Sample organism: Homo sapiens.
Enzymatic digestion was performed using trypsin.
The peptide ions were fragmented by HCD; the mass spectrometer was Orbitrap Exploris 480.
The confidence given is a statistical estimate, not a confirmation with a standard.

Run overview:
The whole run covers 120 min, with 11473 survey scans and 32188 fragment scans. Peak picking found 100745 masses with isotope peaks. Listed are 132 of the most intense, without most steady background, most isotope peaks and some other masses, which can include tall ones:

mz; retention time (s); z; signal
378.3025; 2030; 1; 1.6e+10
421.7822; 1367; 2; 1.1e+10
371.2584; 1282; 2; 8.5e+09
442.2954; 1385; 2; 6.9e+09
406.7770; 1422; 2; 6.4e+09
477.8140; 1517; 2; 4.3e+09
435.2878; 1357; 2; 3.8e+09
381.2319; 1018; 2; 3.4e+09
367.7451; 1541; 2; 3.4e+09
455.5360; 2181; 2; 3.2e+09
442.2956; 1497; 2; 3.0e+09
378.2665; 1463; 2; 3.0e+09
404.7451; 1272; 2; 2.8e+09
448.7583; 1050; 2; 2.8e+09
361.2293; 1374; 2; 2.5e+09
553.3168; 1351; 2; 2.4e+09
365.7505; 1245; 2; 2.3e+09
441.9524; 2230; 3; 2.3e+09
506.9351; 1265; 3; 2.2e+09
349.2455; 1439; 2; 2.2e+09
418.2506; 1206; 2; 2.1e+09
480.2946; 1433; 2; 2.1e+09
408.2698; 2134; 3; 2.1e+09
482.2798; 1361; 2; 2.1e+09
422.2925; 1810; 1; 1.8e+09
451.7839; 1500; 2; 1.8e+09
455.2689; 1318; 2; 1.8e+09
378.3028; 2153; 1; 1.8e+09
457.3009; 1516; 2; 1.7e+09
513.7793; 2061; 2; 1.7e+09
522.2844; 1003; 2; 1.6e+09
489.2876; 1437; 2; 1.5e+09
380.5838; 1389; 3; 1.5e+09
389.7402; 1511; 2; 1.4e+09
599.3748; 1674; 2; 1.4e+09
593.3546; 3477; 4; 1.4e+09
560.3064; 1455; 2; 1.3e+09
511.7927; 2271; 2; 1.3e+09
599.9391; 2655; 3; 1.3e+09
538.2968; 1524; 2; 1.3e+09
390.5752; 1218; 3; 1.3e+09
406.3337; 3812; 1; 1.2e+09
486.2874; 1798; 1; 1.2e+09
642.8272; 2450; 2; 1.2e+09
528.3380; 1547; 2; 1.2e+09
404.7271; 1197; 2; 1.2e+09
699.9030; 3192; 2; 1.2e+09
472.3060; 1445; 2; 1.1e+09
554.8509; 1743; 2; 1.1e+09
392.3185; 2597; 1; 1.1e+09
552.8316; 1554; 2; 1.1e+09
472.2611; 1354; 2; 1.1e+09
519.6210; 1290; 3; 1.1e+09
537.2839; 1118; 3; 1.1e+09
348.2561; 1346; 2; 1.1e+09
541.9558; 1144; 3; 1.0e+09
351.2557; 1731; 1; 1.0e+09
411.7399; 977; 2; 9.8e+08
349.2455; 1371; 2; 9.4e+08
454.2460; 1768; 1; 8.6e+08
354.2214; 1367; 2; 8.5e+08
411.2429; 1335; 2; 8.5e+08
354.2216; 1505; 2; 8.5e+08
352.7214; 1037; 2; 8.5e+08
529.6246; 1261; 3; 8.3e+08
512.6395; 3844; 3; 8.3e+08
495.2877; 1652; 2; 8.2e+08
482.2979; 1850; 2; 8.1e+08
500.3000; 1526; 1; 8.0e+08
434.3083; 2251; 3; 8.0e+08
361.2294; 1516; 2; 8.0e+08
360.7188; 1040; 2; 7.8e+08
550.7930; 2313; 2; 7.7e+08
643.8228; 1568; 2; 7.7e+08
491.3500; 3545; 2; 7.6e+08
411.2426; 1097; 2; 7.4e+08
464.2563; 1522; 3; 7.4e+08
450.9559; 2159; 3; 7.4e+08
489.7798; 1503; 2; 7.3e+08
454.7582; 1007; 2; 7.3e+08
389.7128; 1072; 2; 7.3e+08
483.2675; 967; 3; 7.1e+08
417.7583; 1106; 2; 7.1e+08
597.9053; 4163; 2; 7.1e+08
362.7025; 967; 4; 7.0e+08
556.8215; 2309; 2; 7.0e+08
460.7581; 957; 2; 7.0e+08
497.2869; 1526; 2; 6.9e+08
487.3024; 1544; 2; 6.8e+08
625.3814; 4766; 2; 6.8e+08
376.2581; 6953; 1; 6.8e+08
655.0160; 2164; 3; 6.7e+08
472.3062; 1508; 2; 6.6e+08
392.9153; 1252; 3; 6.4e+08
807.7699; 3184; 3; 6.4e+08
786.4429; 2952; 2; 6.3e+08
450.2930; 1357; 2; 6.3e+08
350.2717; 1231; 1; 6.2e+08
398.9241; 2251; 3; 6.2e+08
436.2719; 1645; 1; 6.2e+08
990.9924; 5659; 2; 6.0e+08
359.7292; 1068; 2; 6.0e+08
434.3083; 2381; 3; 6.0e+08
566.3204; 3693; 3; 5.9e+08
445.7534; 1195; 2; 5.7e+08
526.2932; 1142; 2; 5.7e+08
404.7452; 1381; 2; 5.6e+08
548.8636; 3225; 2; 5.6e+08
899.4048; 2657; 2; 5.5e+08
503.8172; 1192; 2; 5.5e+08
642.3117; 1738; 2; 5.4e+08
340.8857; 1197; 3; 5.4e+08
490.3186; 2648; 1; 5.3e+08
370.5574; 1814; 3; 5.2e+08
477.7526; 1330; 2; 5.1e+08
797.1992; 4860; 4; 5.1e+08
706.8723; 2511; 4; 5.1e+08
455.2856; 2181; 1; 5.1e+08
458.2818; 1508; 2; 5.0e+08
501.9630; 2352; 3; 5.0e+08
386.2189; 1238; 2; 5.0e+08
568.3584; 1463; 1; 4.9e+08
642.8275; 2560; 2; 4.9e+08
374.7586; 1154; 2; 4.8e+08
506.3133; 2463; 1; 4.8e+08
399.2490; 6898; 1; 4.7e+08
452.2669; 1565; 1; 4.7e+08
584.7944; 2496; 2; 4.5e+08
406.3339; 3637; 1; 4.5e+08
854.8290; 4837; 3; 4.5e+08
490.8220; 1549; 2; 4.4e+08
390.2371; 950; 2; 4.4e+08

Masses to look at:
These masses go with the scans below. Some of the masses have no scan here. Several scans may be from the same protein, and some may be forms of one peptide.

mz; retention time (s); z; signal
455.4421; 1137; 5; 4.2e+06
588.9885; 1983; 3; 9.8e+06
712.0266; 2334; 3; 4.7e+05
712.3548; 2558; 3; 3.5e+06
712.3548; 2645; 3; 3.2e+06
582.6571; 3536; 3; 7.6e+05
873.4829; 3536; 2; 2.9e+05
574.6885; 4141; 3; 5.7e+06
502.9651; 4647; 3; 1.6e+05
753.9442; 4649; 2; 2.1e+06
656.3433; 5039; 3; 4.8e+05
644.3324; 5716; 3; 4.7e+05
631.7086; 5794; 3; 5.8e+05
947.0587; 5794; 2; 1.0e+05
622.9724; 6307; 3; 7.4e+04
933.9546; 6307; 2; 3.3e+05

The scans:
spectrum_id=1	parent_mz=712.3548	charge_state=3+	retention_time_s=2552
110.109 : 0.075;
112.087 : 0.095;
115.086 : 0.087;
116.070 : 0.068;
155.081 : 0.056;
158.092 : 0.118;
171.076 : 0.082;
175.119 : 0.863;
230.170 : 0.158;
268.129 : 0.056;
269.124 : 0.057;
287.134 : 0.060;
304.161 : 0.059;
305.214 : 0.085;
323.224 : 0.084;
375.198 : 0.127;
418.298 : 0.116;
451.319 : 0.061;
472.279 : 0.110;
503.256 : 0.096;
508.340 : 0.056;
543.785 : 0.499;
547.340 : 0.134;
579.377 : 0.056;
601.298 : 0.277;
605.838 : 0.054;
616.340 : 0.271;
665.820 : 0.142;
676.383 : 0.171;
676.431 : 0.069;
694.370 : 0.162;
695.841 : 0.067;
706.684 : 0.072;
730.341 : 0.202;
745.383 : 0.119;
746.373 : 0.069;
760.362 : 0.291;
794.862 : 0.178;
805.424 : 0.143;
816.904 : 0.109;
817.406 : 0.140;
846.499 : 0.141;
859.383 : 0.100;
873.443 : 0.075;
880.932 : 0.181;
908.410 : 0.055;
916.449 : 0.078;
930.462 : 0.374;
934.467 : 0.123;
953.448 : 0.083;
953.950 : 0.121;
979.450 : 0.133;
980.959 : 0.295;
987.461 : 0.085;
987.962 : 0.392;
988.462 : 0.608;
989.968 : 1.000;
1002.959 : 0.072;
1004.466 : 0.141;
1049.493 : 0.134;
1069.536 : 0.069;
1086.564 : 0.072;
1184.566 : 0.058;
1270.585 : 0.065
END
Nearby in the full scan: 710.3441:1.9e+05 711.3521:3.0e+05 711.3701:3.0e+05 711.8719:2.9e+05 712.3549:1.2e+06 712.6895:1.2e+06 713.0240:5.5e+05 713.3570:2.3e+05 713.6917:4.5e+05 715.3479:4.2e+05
Likeliest peptide: [TMTpro]-LEEEEDRGQQ[Deamidated]LQAER
Posterior probability: 99%
Protein: Myosin-11 (MYH11, P35749)
Ion assignments: 112.087 -> Imm-R-NH3; 158.092 -> y1-NH3; 175.119 -> y1; 287.134 -> y2-NH3; 304.161 -> y2; 305.214 -> intact tag; 375.198 -> y3; 418.298 -> b1; 503.256 -> y4; 543.785 -> y9²⁺; 547.340 -> b2; 601.298 -> y10²⁺; 616.340 -> y5; 665.820 -> y11²⁺; 676.383 -> b3; 695.841 -> b9²⁺; 706.684 -> p-NH3³⁺; 730.341 -> y12²⁺; 745.383 -> y6; 760.362 -> b10²⁺; 794.862 -> y13²⁺; 805.424 -> b4; 816.904 -> b11²⁺; 817.406 -> b11²⁺ M+1; 859.383 -> y14²⁺; 873.443 -> y7; 880.932 -> b12²⁺; 916.449 -> b13²⁺; 930.462 -> y8; 934.467 -> b5; 1049.493 -> b6; 1069.536 -> y9-NH3; 1086.564 -> y9; 1184.566 -> y10-NH3

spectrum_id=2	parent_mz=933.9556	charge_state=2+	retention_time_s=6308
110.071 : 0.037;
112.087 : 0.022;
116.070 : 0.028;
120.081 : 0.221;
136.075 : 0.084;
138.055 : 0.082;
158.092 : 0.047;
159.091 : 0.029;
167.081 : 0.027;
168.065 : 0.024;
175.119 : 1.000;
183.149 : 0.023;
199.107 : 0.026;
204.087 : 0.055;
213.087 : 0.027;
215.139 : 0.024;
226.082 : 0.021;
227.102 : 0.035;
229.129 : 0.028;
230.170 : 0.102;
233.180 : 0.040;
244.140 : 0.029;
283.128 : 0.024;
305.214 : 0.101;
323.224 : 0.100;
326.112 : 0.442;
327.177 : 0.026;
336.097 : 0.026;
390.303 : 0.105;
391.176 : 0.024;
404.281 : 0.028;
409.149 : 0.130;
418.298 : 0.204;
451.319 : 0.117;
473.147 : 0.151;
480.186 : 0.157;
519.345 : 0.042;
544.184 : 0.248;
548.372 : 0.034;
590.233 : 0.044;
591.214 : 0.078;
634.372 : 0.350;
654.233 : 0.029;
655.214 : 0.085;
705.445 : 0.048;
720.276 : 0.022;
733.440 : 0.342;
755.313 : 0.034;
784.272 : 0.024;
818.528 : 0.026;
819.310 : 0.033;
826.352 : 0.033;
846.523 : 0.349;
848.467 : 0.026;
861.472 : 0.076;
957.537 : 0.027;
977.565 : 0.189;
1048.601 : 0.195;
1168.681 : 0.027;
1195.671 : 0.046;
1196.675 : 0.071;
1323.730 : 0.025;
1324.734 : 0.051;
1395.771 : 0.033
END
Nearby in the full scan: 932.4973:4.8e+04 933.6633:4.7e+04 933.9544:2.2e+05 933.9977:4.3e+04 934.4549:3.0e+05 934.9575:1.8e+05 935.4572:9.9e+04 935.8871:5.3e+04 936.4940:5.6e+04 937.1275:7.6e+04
Likeliest peptide: [TMTpro]-ITDVIMAFQAM[Oxidation]C[Trioxidation]R
Posterior probability: 90%
Protein: Myosin-11 (MYH11, P35749)
Ion assignments: 112.087 -> Imm-R-NH3; 120.081 -> Imm-F; 158.092 -> y1-NH3; 175.119 -> y1; 305.214 -> intact tag; 326.112 -> y2; 390.303 -> a1; 409.149 -> y3-CH4SO; 418.298 -> b1; 473.147 -> y3; 480.186 -> y4-CH4SO; 519.345 -> b2; 544.184 -> y4; 634.372 -> b3; 655.214 -> y5-NH3; 705.445 -> a4; 733.440 -> b4; 755.313 -> y6-CH4SO; 818.528 -> a5; 819.310 -> y6; 826.352 -> y7-CH4SO; 846.523 -> b5; 977.565 -> b6; 1048.601 -> b7; 1195.671 -> b8; 1323.730 -> b9

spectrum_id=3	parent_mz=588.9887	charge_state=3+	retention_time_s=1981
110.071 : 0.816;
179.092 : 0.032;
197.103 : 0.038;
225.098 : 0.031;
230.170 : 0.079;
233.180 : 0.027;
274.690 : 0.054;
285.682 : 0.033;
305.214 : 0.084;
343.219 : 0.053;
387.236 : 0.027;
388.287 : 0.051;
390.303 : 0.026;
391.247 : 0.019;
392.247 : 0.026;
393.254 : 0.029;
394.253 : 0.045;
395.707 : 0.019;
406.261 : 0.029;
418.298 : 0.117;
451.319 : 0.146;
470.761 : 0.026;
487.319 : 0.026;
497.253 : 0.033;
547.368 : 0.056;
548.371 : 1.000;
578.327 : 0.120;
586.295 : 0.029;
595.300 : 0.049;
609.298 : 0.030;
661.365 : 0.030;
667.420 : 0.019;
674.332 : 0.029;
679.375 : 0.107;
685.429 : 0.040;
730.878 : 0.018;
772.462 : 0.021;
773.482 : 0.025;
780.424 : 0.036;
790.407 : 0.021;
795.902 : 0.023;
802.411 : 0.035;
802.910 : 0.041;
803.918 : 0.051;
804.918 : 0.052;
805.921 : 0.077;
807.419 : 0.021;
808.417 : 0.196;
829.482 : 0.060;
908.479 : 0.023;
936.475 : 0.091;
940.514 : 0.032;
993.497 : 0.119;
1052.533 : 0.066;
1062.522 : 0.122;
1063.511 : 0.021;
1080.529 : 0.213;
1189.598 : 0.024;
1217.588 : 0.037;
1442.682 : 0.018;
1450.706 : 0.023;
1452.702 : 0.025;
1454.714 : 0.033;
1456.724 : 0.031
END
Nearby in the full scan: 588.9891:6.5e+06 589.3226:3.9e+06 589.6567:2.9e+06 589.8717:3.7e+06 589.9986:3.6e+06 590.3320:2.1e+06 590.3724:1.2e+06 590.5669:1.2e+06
Likeliest peptide: [TMTpro]-LC[Carbamidomethyl]TEQGSHPK[TMTpro]
Posterior probability: 99%
Protein: Myosin-11 (MYH11, P35749)
Ion assignments: 110.071 -> Imm-H; 197.103 -> int(SH-CO); 225.098 -> int(SH); 274.690 -> y2²⁺; 305.214 -> intact tag; 343.219 -> y3²⁺; 390.303 -> a1; 418.298 -> b1; 451.319 -> y1; 470.761 -> y6-NH3²⁺; 548.371 -> y2; 578.327 -> b2; 609.298 -> b8²⁺; 661.365 -> b3-H2O; 667.420 -> y3-H2O; 674.332 -> y9²⁺; 679.375 -> b3; 685.429 -> y3; 772.462 -> y4; 780.424 -> a4; 790.407 -> b4-H2O; 808.417 -> b4; 829.482 -> y5; 908.479 -> a5; 936.475 -> b5; 940.514 -> y6-NH3; 993.497 -> b6; 1052.533 -> a7; 1062.522 -> b7-H2O; 1063.511 -> b7-NH3; 1080.529 -> b7; 1189.598 -> a8; 1217.588 -> b8

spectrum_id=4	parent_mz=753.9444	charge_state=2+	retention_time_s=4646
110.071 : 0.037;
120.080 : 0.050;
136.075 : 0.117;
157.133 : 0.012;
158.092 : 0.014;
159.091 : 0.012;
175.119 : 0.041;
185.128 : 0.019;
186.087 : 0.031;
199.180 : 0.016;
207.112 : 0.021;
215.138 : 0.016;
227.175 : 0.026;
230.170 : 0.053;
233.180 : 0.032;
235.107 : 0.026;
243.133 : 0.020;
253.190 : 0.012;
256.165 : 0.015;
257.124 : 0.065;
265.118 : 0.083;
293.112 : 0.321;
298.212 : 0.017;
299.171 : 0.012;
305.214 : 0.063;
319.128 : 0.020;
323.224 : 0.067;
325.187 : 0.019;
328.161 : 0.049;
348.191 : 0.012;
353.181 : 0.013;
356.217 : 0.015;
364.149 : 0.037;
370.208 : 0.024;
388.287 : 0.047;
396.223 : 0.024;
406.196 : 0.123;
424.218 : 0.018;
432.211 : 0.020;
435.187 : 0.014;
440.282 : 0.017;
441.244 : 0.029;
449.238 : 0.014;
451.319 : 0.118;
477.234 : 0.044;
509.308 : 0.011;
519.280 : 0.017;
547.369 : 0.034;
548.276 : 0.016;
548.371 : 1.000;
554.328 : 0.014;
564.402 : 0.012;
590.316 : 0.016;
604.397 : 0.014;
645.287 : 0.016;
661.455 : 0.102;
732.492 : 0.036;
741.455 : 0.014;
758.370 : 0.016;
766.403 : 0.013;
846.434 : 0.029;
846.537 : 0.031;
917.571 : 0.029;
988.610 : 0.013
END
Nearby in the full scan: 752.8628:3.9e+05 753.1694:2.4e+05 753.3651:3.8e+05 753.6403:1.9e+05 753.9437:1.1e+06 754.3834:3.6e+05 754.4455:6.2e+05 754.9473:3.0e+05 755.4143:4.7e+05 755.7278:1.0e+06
Likeliest peptide: YEILAANAIPK[TMTpro]
Posterior probability: 99%
Protein: Myosin-11 (MYH11, P35749)
Ion assignments: 136.075 -> Imm-Y; 157.133 -> int(LA-CO); 158.092 -> int(AN-CO); 185.128 -> int(LA); 186.087 -> int(AN); 199.180 -> int(IL-CO); 215.138 -> int(EI-CO); 227.175 -> int(IL); 243.133 -> int(EI); 256.165 -> int(LAA); 257.124 -> int(AAN); 265.118 -> a2; 293.112 -> b2; 298.212 -> int(ILA); 299.171 -> int(NAI); 305.214 -> intact tag; 328.161 -> int(AANA); 356.217 -> int(EIL); 370.208 -> int(LAAN); 396.223 -> int(NAIP); 406.196 -> b3; 451.319 -> y1; 519.280 -> b4; 548.371 -> y2; 590.316 -> b5; 661.455 -> y3; 732.492 -> y4; 758.370 -> b7-NH3; 846.434 -> b8; 846.537 -> y5; 917.571 -> y6; 988.610 -> y7

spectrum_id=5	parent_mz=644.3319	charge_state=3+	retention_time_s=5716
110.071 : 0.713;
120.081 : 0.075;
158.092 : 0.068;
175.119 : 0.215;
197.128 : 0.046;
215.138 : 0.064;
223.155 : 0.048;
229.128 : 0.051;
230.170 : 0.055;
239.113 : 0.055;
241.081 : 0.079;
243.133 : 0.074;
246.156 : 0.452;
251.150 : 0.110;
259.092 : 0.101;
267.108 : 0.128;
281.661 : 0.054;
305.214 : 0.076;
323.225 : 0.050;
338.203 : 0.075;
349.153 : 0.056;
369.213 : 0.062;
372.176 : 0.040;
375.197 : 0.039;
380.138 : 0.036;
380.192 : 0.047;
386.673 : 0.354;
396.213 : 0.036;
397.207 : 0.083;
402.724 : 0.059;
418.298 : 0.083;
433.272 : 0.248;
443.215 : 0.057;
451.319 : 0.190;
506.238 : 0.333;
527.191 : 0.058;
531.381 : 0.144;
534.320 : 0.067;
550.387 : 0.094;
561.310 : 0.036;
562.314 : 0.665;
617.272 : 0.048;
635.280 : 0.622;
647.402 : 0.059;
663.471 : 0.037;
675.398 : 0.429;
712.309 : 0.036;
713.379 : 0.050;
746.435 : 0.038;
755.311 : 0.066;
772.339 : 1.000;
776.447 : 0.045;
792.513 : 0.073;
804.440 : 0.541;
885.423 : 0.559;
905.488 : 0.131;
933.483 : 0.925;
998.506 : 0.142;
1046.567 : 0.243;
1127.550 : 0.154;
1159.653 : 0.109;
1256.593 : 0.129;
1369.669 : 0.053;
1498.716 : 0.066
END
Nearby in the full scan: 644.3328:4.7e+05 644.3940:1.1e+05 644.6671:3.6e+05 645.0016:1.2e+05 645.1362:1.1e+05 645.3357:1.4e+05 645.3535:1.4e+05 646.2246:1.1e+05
Likeliest peptide: [TMTpro]-QELEEILHEMEAR
Posterior probability: 99%
Protein: Myosin-11 (MYH11, P35749)
Ion assignments: 110.071 -> Imm-H; 158.092 -> y1-NH3; 175.119 -> y1; 215.138 -> int(EL-CO); 223.155 -> int(LH-CO); 229.128 -> y2-NH3; 239.113 -> int(HE-CO); 241.081 -> int(EE-H2O); 243.133 -> int(EL); 246.156 -> y2; 251.150 -> int(LH); 259.092 -> int(EE); 267.108 -> int(HE); 305.214 -> intact tag; 372.176 -> int(ELE); 375.197 -> y3; 380.192 -> int(LHE); 386.673 -> y6²⁺; 433.272 -> b1; 443.215 -> y7²⁺; 506.238 -> y4; 527.191 -> int(HEME); 534.320 -> a2; 562.314 -> b2; 617.272 -> y5-H2O; 635.280 -> y5; 647.402 -> a3; 675.398 -> b3; 713.379 -> b9²⁺; 755.311 -> y6-NH3; 772.339 -> y6; 776.447 -> a4; 804.440 -> b4; 885.423 -> y7; 905.488 -> a5; 933.483 -> b5; 998.506 -> y8; 1046.567 -> b6; 1127.550 -> y9; 1159.653 -> b7; 1256.593 -> y10; 1369.669 -> y11; 1498.716 -> y12

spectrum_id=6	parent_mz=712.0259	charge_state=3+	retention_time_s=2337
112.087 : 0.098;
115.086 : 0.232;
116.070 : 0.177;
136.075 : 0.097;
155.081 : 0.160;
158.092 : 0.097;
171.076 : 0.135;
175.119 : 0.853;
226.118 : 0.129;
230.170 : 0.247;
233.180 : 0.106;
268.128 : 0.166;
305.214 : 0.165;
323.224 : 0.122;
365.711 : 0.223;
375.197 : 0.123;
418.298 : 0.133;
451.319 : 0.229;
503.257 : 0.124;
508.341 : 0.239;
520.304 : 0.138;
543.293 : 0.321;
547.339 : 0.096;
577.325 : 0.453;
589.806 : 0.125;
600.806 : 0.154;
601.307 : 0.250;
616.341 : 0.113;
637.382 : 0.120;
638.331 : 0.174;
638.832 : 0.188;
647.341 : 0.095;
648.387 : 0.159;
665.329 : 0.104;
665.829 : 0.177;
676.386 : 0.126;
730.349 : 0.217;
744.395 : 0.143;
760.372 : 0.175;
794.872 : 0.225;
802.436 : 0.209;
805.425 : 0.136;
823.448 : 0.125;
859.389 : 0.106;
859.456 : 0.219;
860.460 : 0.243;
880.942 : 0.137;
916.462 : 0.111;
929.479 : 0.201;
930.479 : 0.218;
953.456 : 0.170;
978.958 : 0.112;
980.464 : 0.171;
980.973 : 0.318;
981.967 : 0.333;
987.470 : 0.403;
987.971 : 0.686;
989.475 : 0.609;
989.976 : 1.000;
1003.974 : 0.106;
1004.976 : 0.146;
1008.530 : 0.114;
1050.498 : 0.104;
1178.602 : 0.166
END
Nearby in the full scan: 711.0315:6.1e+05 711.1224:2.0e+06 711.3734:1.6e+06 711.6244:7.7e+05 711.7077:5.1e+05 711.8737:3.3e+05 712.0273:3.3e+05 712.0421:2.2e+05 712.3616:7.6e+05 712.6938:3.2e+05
Against scan 1, this peptide measures about 0.99 Da lighter. Shared peaks include that scan's b1, b2, b3, b4, y1, y3, y4 and y5. Shifted by that mass, divided by the ion's charge: that scan's y6 to 744.395, y8 to 929.479, y9²⁺ to 543.293, y10²⁺ to 600.806, y11²⁺ to 665.329.
Likeliest peptide: [TMTpro]-LEEEEDRGQQLQAER
Posterior probability: 99%
Protein: Myosin-11 (MYH11, P35749)
Ion assignments: 112.087 -> Imm-R-NH3; 158.092 -> y1-NH3; 175.119 -> y1; 305.214 -> intact tag; 375.197 -> y3; 418.298 -> b1; 503.257 -> y4; 543.293 -> y9²⁺; 547.339 -> b2; 600.806 -> y10²⁺; 616.341 -> y5; 648.387 -> a3; 665.329 -> y11²⁺; 676.386 -> b3; 744.395 -> y6; 805.425 -> b4; 916.462 -> b5-H2O; 929.479 -> y8; 930.479 -> y8 M+1

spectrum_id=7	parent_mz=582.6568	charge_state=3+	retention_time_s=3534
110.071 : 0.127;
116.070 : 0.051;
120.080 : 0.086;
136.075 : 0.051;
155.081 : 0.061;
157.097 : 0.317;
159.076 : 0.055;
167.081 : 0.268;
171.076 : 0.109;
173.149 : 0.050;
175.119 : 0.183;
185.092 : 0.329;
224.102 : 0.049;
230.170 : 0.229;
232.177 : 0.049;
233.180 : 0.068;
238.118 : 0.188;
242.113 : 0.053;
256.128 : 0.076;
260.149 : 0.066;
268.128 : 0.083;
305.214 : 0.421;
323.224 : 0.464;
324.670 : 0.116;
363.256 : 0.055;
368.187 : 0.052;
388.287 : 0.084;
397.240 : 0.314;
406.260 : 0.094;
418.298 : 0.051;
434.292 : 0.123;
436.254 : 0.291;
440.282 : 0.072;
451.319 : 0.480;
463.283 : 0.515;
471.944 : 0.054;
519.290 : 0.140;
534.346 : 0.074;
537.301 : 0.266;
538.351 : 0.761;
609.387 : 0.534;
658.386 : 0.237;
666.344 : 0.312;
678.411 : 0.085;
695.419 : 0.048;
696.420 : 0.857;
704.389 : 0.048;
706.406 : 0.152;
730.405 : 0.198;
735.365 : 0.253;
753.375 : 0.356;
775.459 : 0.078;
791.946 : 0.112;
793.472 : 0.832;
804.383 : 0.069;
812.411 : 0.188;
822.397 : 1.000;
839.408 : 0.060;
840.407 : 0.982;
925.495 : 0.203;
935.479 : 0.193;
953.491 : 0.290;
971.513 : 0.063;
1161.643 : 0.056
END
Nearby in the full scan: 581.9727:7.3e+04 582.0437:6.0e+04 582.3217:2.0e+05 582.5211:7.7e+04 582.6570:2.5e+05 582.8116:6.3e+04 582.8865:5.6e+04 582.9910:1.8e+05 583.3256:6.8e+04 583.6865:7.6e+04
Likeliest peptide: [TMTpro]-MTESSLPSASK[TMTpro]
Posterior probability: 99%
Protein: Myosin-11 (MYH11, P35749)
Ion assignments: 157.097 -> int(PS-CO); 159.076 -> int(SA); 167.081 -> int(PS-H2O); 185.092 -> int(PS); 238.118 -> int(PSA-H2O); 256.128 -> int(PSA); 305.214 -> intact tag; 397.240 -> y5²⁺; 434.292 -> y1-NH3; 436.254 -> b1; 451.319 -> y1; 519.290 -> b2-H2O; 537.301 -> b2; 538.351 -> y2; 609.387 -> y3; 666.344 -> b3; 678.411 -> y4-H2O; 696.420 -> y4; 735.365 -> b4-H2O; 753.375 -> b4; 775.459 -> y5-H2O; 793.472 -> y5; 812.411 -> a5; 822.397 -> b5-H2O; 840.407 -> b5; 925.495 -> a6; 935.479 -> b6-H2O; 953.491 -> b6

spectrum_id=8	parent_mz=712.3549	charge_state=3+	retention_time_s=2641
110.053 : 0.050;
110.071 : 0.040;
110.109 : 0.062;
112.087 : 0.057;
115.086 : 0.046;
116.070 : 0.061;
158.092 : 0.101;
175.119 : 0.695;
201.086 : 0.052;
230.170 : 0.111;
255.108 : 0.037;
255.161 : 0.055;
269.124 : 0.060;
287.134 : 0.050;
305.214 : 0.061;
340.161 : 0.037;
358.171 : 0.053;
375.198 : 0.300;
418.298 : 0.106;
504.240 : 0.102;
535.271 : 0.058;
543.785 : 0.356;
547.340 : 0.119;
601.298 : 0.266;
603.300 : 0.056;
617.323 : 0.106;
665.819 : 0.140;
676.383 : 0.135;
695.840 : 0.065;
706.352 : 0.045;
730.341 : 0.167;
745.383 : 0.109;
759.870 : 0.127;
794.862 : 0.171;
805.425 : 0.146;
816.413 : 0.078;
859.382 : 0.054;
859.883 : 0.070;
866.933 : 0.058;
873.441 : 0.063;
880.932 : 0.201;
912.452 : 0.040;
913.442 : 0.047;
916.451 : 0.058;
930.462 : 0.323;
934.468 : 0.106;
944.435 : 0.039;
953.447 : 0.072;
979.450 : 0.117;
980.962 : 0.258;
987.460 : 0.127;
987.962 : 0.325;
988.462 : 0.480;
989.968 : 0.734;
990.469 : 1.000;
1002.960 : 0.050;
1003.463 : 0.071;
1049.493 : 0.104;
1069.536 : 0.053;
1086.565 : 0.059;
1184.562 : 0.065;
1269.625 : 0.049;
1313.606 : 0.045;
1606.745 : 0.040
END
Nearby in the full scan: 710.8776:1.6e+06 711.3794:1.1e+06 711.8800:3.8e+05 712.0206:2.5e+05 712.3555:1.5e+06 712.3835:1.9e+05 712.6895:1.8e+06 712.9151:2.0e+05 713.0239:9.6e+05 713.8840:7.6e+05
The same precursor as scan 1. A modification may sit on another residue here, which would move the fragments between the two sites. Recurring here: that scan's y8, y9, y9²⁺, y10²⁺, y11²⁺, y12²⁺, y13²⁺ and y14²⁺.
Likeliest peptide: [TMTpro]-LEEEEDRGQQLQ[Deamidated]AER
Posterior probability: 99%
Protein: Myosin-11 (MYH11, P35749)
Ion assignments: 112.087 -> Imm-R-NH3; 158.092 -> y1-NH3; 175.119 -> y1; 201.086 -> int(Q[Deamidated]A); 287.134 -> y2-NH3; 305.214 -> intact tag; 358.171 -> y3-NH3; 375.198 -> y3; 418.298 -> b1; 504.240 -> y4; 535.271 -> y9-NH3²⁺; 543.785 -> y9²⁺; 547.340 -> b2; 601.298 -> y10²⁺; 603.300 -> b7²⁺; 617.323 -> y5; 665.819 -> y11²⁺; 676.383 -> b3; 695.840 -> b9²⁺; 706.352 -> p-H2O³⁺; 730.341 -> y12²⁺; 745.383 -> y6; 759.870 -> b10²⁺; 794.862 -> y13²⁺; 805.425 -> b4; 816.413 -> b11²⁺; 859.382 -> y14²⁺; 859.883 -> y14²⁺ M+1; 873.441 -> y7; 880.932 -> b12²⁺; 912.452 -> y8-H2O; 913.442 -> y8-NH3; 916.451 -> b13²⁺; 930.462 -> y8; 934.468 -> b5; 1049.493 -> b6; 1069.536 -> y9-NH3; 1086.565 -> y9; 1184.562 -> y10-NH3; 1313.606 -> y11-NH3

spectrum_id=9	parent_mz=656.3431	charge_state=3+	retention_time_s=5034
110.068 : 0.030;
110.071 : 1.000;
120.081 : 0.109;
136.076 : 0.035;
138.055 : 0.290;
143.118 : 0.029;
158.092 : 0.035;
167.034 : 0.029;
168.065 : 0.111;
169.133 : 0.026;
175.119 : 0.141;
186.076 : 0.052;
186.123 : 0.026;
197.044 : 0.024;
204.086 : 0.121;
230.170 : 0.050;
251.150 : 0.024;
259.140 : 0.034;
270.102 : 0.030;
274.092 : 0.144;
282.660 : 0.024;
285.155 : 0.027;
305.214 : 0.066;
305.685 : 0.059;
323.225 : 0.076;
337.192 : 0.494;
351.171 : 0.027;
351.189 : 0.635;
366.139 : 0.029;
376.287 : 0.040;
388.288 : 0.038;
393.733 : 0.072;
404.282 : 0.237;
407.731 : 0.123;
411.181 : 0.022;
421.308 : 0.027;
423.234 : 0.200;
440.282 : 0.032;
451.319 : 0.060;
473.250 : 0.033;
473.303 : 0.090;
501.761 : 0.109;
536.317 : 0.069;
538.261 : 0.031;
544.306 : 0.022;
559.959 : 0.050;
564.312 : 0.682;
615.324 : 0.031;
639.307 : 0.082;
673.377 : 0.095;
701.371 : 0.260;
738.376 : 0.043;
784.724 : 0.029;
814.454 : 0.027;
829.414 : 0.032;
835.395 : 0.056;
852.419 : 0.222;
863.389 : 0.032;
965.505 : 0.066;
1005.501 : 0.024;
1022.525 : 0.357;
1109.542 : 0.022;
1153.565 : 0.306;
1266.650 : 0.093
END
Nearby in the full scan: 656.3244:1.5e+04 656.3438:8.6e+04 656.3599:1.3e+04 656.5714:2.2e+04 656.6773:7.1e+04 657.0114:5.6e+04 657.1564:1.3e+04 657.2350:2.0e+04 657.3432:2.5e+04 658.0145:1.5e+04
Likeliest peptide: [TMTpro]-VC[Carbamidomethyl]HLMGINVTDFTR
Posterior probability: 99%
Protein: Myosin-11 (MYH11, P35749)
Ion assignments: 110.071 -> Imm-H; 120.081 -> Imm-F; 158.092 -> y1-NH3; 175.119 -> y1; 251.150 -> int(HL); 259.140 -> y2-NH3; 285.155 -> int(GIN); 305.214 -> intact tag; 351.189 -> b3²⁺; 376.287 -> a1; 404.282 -> b1; 407.731 -> b4²⁺; 411.181 -> int(C[Carbamidomethyl]HL); 423.234 -> y3; 473.250 -> b5²⁺; 501.761 -> b6²⁺; 536.317 -> a2; 538.261 -> y4; 564.312 -> b2; 615.324 -> b8²⁺; 639.307 -> y5; 673.377 -> a3; 701.371 -> b3; 738.376 -> y6; 814.454 -> b4; 835.395 -> y7-NH3; 852.419 -> y7; 965.505 -> y8; 1005.501 -> y9-NH3; 1022.525 -> y9; 1153.565 -> y10; 1266.650 -> y11

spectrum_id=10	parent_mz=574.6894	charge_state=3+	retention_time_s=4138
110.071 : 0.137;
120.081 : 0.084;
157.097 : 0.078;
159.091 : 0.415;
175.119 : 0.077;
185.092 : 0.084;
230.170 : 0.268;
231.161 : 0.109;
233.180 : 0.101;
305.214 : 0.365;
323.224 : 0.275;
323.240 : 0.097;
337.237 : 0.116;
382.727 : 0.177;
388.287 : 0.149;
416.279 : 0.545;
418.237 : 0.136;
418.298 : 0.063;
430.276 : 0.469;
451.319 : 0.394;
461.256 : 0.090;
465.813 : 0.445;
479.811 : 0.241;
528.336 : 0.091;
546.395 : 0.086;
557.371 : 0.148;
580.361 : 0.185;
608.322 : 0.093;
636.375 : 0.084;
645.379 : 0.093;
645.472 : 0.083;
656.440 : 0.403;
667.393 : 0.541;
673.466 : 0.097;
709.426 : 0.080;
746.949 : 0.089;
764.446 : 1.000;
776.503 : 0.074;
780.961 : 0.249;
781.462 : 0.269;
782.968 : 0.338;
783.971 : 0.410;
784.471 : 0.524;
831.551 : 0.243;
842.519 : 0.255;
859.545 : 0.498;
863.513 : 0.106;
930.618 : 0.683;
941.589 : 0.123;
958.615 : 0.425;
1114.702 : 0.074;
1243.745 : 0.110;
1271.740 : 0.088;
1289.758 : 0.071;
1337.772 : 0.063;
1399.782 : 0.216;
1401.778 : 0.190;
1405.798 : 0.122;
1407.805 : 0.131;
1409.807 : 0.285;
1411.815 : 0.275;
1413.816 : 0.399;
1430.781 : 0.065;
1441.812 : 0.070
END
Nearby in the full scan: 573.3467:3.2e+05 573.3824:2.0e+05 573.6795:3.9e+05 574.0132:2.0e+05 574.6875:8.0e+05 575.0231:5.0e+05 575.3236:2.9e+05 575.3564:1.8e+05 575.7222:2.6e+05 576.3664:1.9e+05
Likeliest peptide: [TMTpro]-RLVWVPSEK[TMTpro]
Posterior probability: 99%
Protein: Myosin-11 (MYH11, P35749)
Ion assignments: 157.097 -> int(PS-CO); 159.091 -> Imm-W; 185.092 -> int(PS); 231.161 -> b1²⁺; 305.214 -> intact tag; 337.237 -> b3²⁺; 382.727 -> y4²⁺; 430.276 -> b4²⁺; 451.319 -> y1; 479.811 -> b5²⁺; 528.336 -> b6²⁺; 557.371 -> b2-NH3; 580.361 -> y2; 636.375 -> b8²⁺; 645.472 -> a3; 656.440 -> b3-NH3; 667.393 -> y3; 673.466 -> b3; 764.446 -> y4; 831.551 -> a4; 842.519 -> b4-NH3; 859.545 -> b4; 863.513 -> y5; 930.618 -> a5; 941.589 -> b5-NH3; 958.615 -> b5; 1243.745 -> y8-H2O; 1271.740 -> b8

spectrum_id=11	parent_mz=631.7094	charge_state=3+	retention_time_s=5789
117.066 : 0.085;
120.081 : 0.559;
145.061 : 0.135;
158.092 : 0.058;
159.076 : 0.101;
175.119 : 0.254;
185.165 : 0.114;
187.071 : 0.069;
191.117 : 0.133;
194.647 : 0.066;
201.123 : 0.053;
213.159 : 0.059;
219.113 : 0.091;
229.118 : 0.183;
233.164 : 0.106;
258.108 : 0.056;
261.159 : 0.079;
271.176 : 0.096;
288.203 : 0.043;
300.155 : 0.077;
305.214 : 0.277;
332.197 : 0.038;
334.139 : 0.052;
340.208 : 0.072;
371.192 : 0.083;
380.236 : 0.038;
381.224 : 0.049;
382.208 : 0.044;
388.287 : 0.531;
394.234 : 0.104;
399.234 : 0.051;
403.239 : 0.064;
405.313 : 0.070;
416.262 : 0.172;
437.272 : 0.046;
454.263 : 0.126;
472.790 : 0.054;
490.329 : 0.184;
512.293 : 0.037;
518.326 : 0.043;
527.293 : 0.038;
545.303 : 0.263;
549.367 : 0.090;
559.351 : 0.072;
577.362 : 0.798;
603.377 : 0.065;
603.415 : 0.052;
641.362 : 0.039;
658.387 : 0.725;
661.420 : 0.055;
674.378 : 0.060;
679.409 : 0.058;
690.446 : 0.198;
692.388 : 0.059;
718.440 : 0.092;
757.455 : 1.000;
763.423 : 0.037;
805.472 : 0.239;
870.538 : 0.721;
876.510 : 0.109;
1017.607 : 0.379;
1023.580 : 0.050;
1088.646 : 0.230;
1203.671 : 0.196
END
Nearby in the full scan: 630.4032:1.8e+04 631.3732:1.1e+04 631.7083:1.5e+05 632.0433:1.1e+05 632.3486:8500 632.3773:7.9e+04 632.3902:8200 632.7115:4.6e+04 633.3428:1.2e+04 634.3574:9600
Likeliest peptide: SGK[TMTpro]LDAFLVLEQLR
Posterior probability: 99%
Protein: Myosin-11 (MYH11, P35749)
Ion assignments: 117.066 -> a2; 120.081 -> Imm-F; 145.061 -> b2; 158.092 -> y1-NH3; 159.076 -> int(DA-CO); 175.119 -> y1; 185.165 -> int(LV-CO); 187.071 -> int(DA); 191.117 -> int(AF-CO); 201.123 -> int(LD-CO); 213.159 -> int(LV); 219.113 -> int(AF); 229.118 -> int(LD); 233.164 -> int(FL-CO); 258.108 -> int(EQ); 261.159 -> int(FL); 271.176 -> y2-NH3; 288.203 -> y2; 300.155 -> int(LDA); 305.214 -> intact tag; 332.197 -> int(AFL); 334.139 -> int(DAF); 371.192 -> int(LEQ); 394.234 -> b5-H2O²⁺; 399.234 -> y3-NH3; 403.239 -> b5²⁺; 416.262 -> y3; 490.329 -> int(GK[TMTpro]); 512.293 -> b7²⁺; 527.293 -> y4-H2O; 545.303 -> y4; 549.367 -> a3; 559.351 -> b3-H2O; 577.362 -> b3; 603.415 -> int(GK[TMTpro]L); 641.362 -> y5-NH3; 658.387 -> y5; 661.420 -> int(K[TMTpro]LD); 690.446 -> b4; 718.440 -> int(GK[TMTpro]LD); 757.455 -> y6; 805.472 -> b5; 870.538 -> y7; 876.510 -> b6; 1017.607 -> y8; 1023.580 -> b7; 1088.646 -> y9; 1203.671 -> y10

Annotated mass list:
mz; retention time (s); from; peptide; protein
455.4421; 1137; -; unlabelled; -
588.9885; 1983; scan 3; [TMTpro]-LC[Carbamidomethyl]TEQGSHPK[TMTpro]; MYH11
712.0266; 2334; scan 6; [TMTpro]-LEEEEDRGQQLQAER; MYH11
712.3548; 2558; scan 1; [TMTpro]-LEEEEDRGQQ[Deamidated]LQAER; MYH11
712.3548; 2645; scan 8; [TMTpro]-LEEEEDRGQQLQ[Deamidated]AER; MYH11
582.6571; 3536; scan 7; [TMTpro]-MTESSLPSASK[TMTpro]; MYH11
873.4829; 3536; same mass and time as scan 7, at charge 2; [TMTpro]-MTESSLPSASK[TMTpro]; MYH11
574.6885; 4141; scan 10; [TMTpro]-RLVWVPSEK[TMTpro]; MYH11
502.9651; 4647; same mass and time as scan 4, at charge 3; YEILAANAIPK[TMTpro]; MYH11
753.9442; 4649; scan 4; YEILAANAIPK[TMTpro]; MYH11
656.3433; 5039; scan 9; [TMTpro]-VC[Carbamidomethyl]HLMGINVTDFTR; MYH11
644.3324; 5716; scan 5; [TMTpro]-QELEEILHEMEAR; MYH11
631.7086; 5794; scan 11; SGK[TMTpro]LDAFLVLEQLR; MYH11
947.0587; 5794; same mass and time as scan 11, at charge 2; SGK[TMTpro]LDAFLVLEQLR; MYH11
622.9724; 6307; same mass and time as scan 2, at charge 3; [TMTpro]-ITDVIMAFQAM[Oxidation]C[Trioxidation]R; MYH11
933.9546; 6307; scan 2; [TMTpro]-ITDVIMAFQAM[Oxidation]C[Trioxidation]R; MYH11

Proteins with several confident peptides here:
- Scans 1, 2, 3, 4, 5, 6, 7, 8, 9, 10 and 11: 9 peptides of Myosin-11 (MYH11, P35749). These scans cover residues 34-42, 381-394, 553-562, 634-644, 687-700, 728-738, 786-798 and 918-945 of its 1972 residues.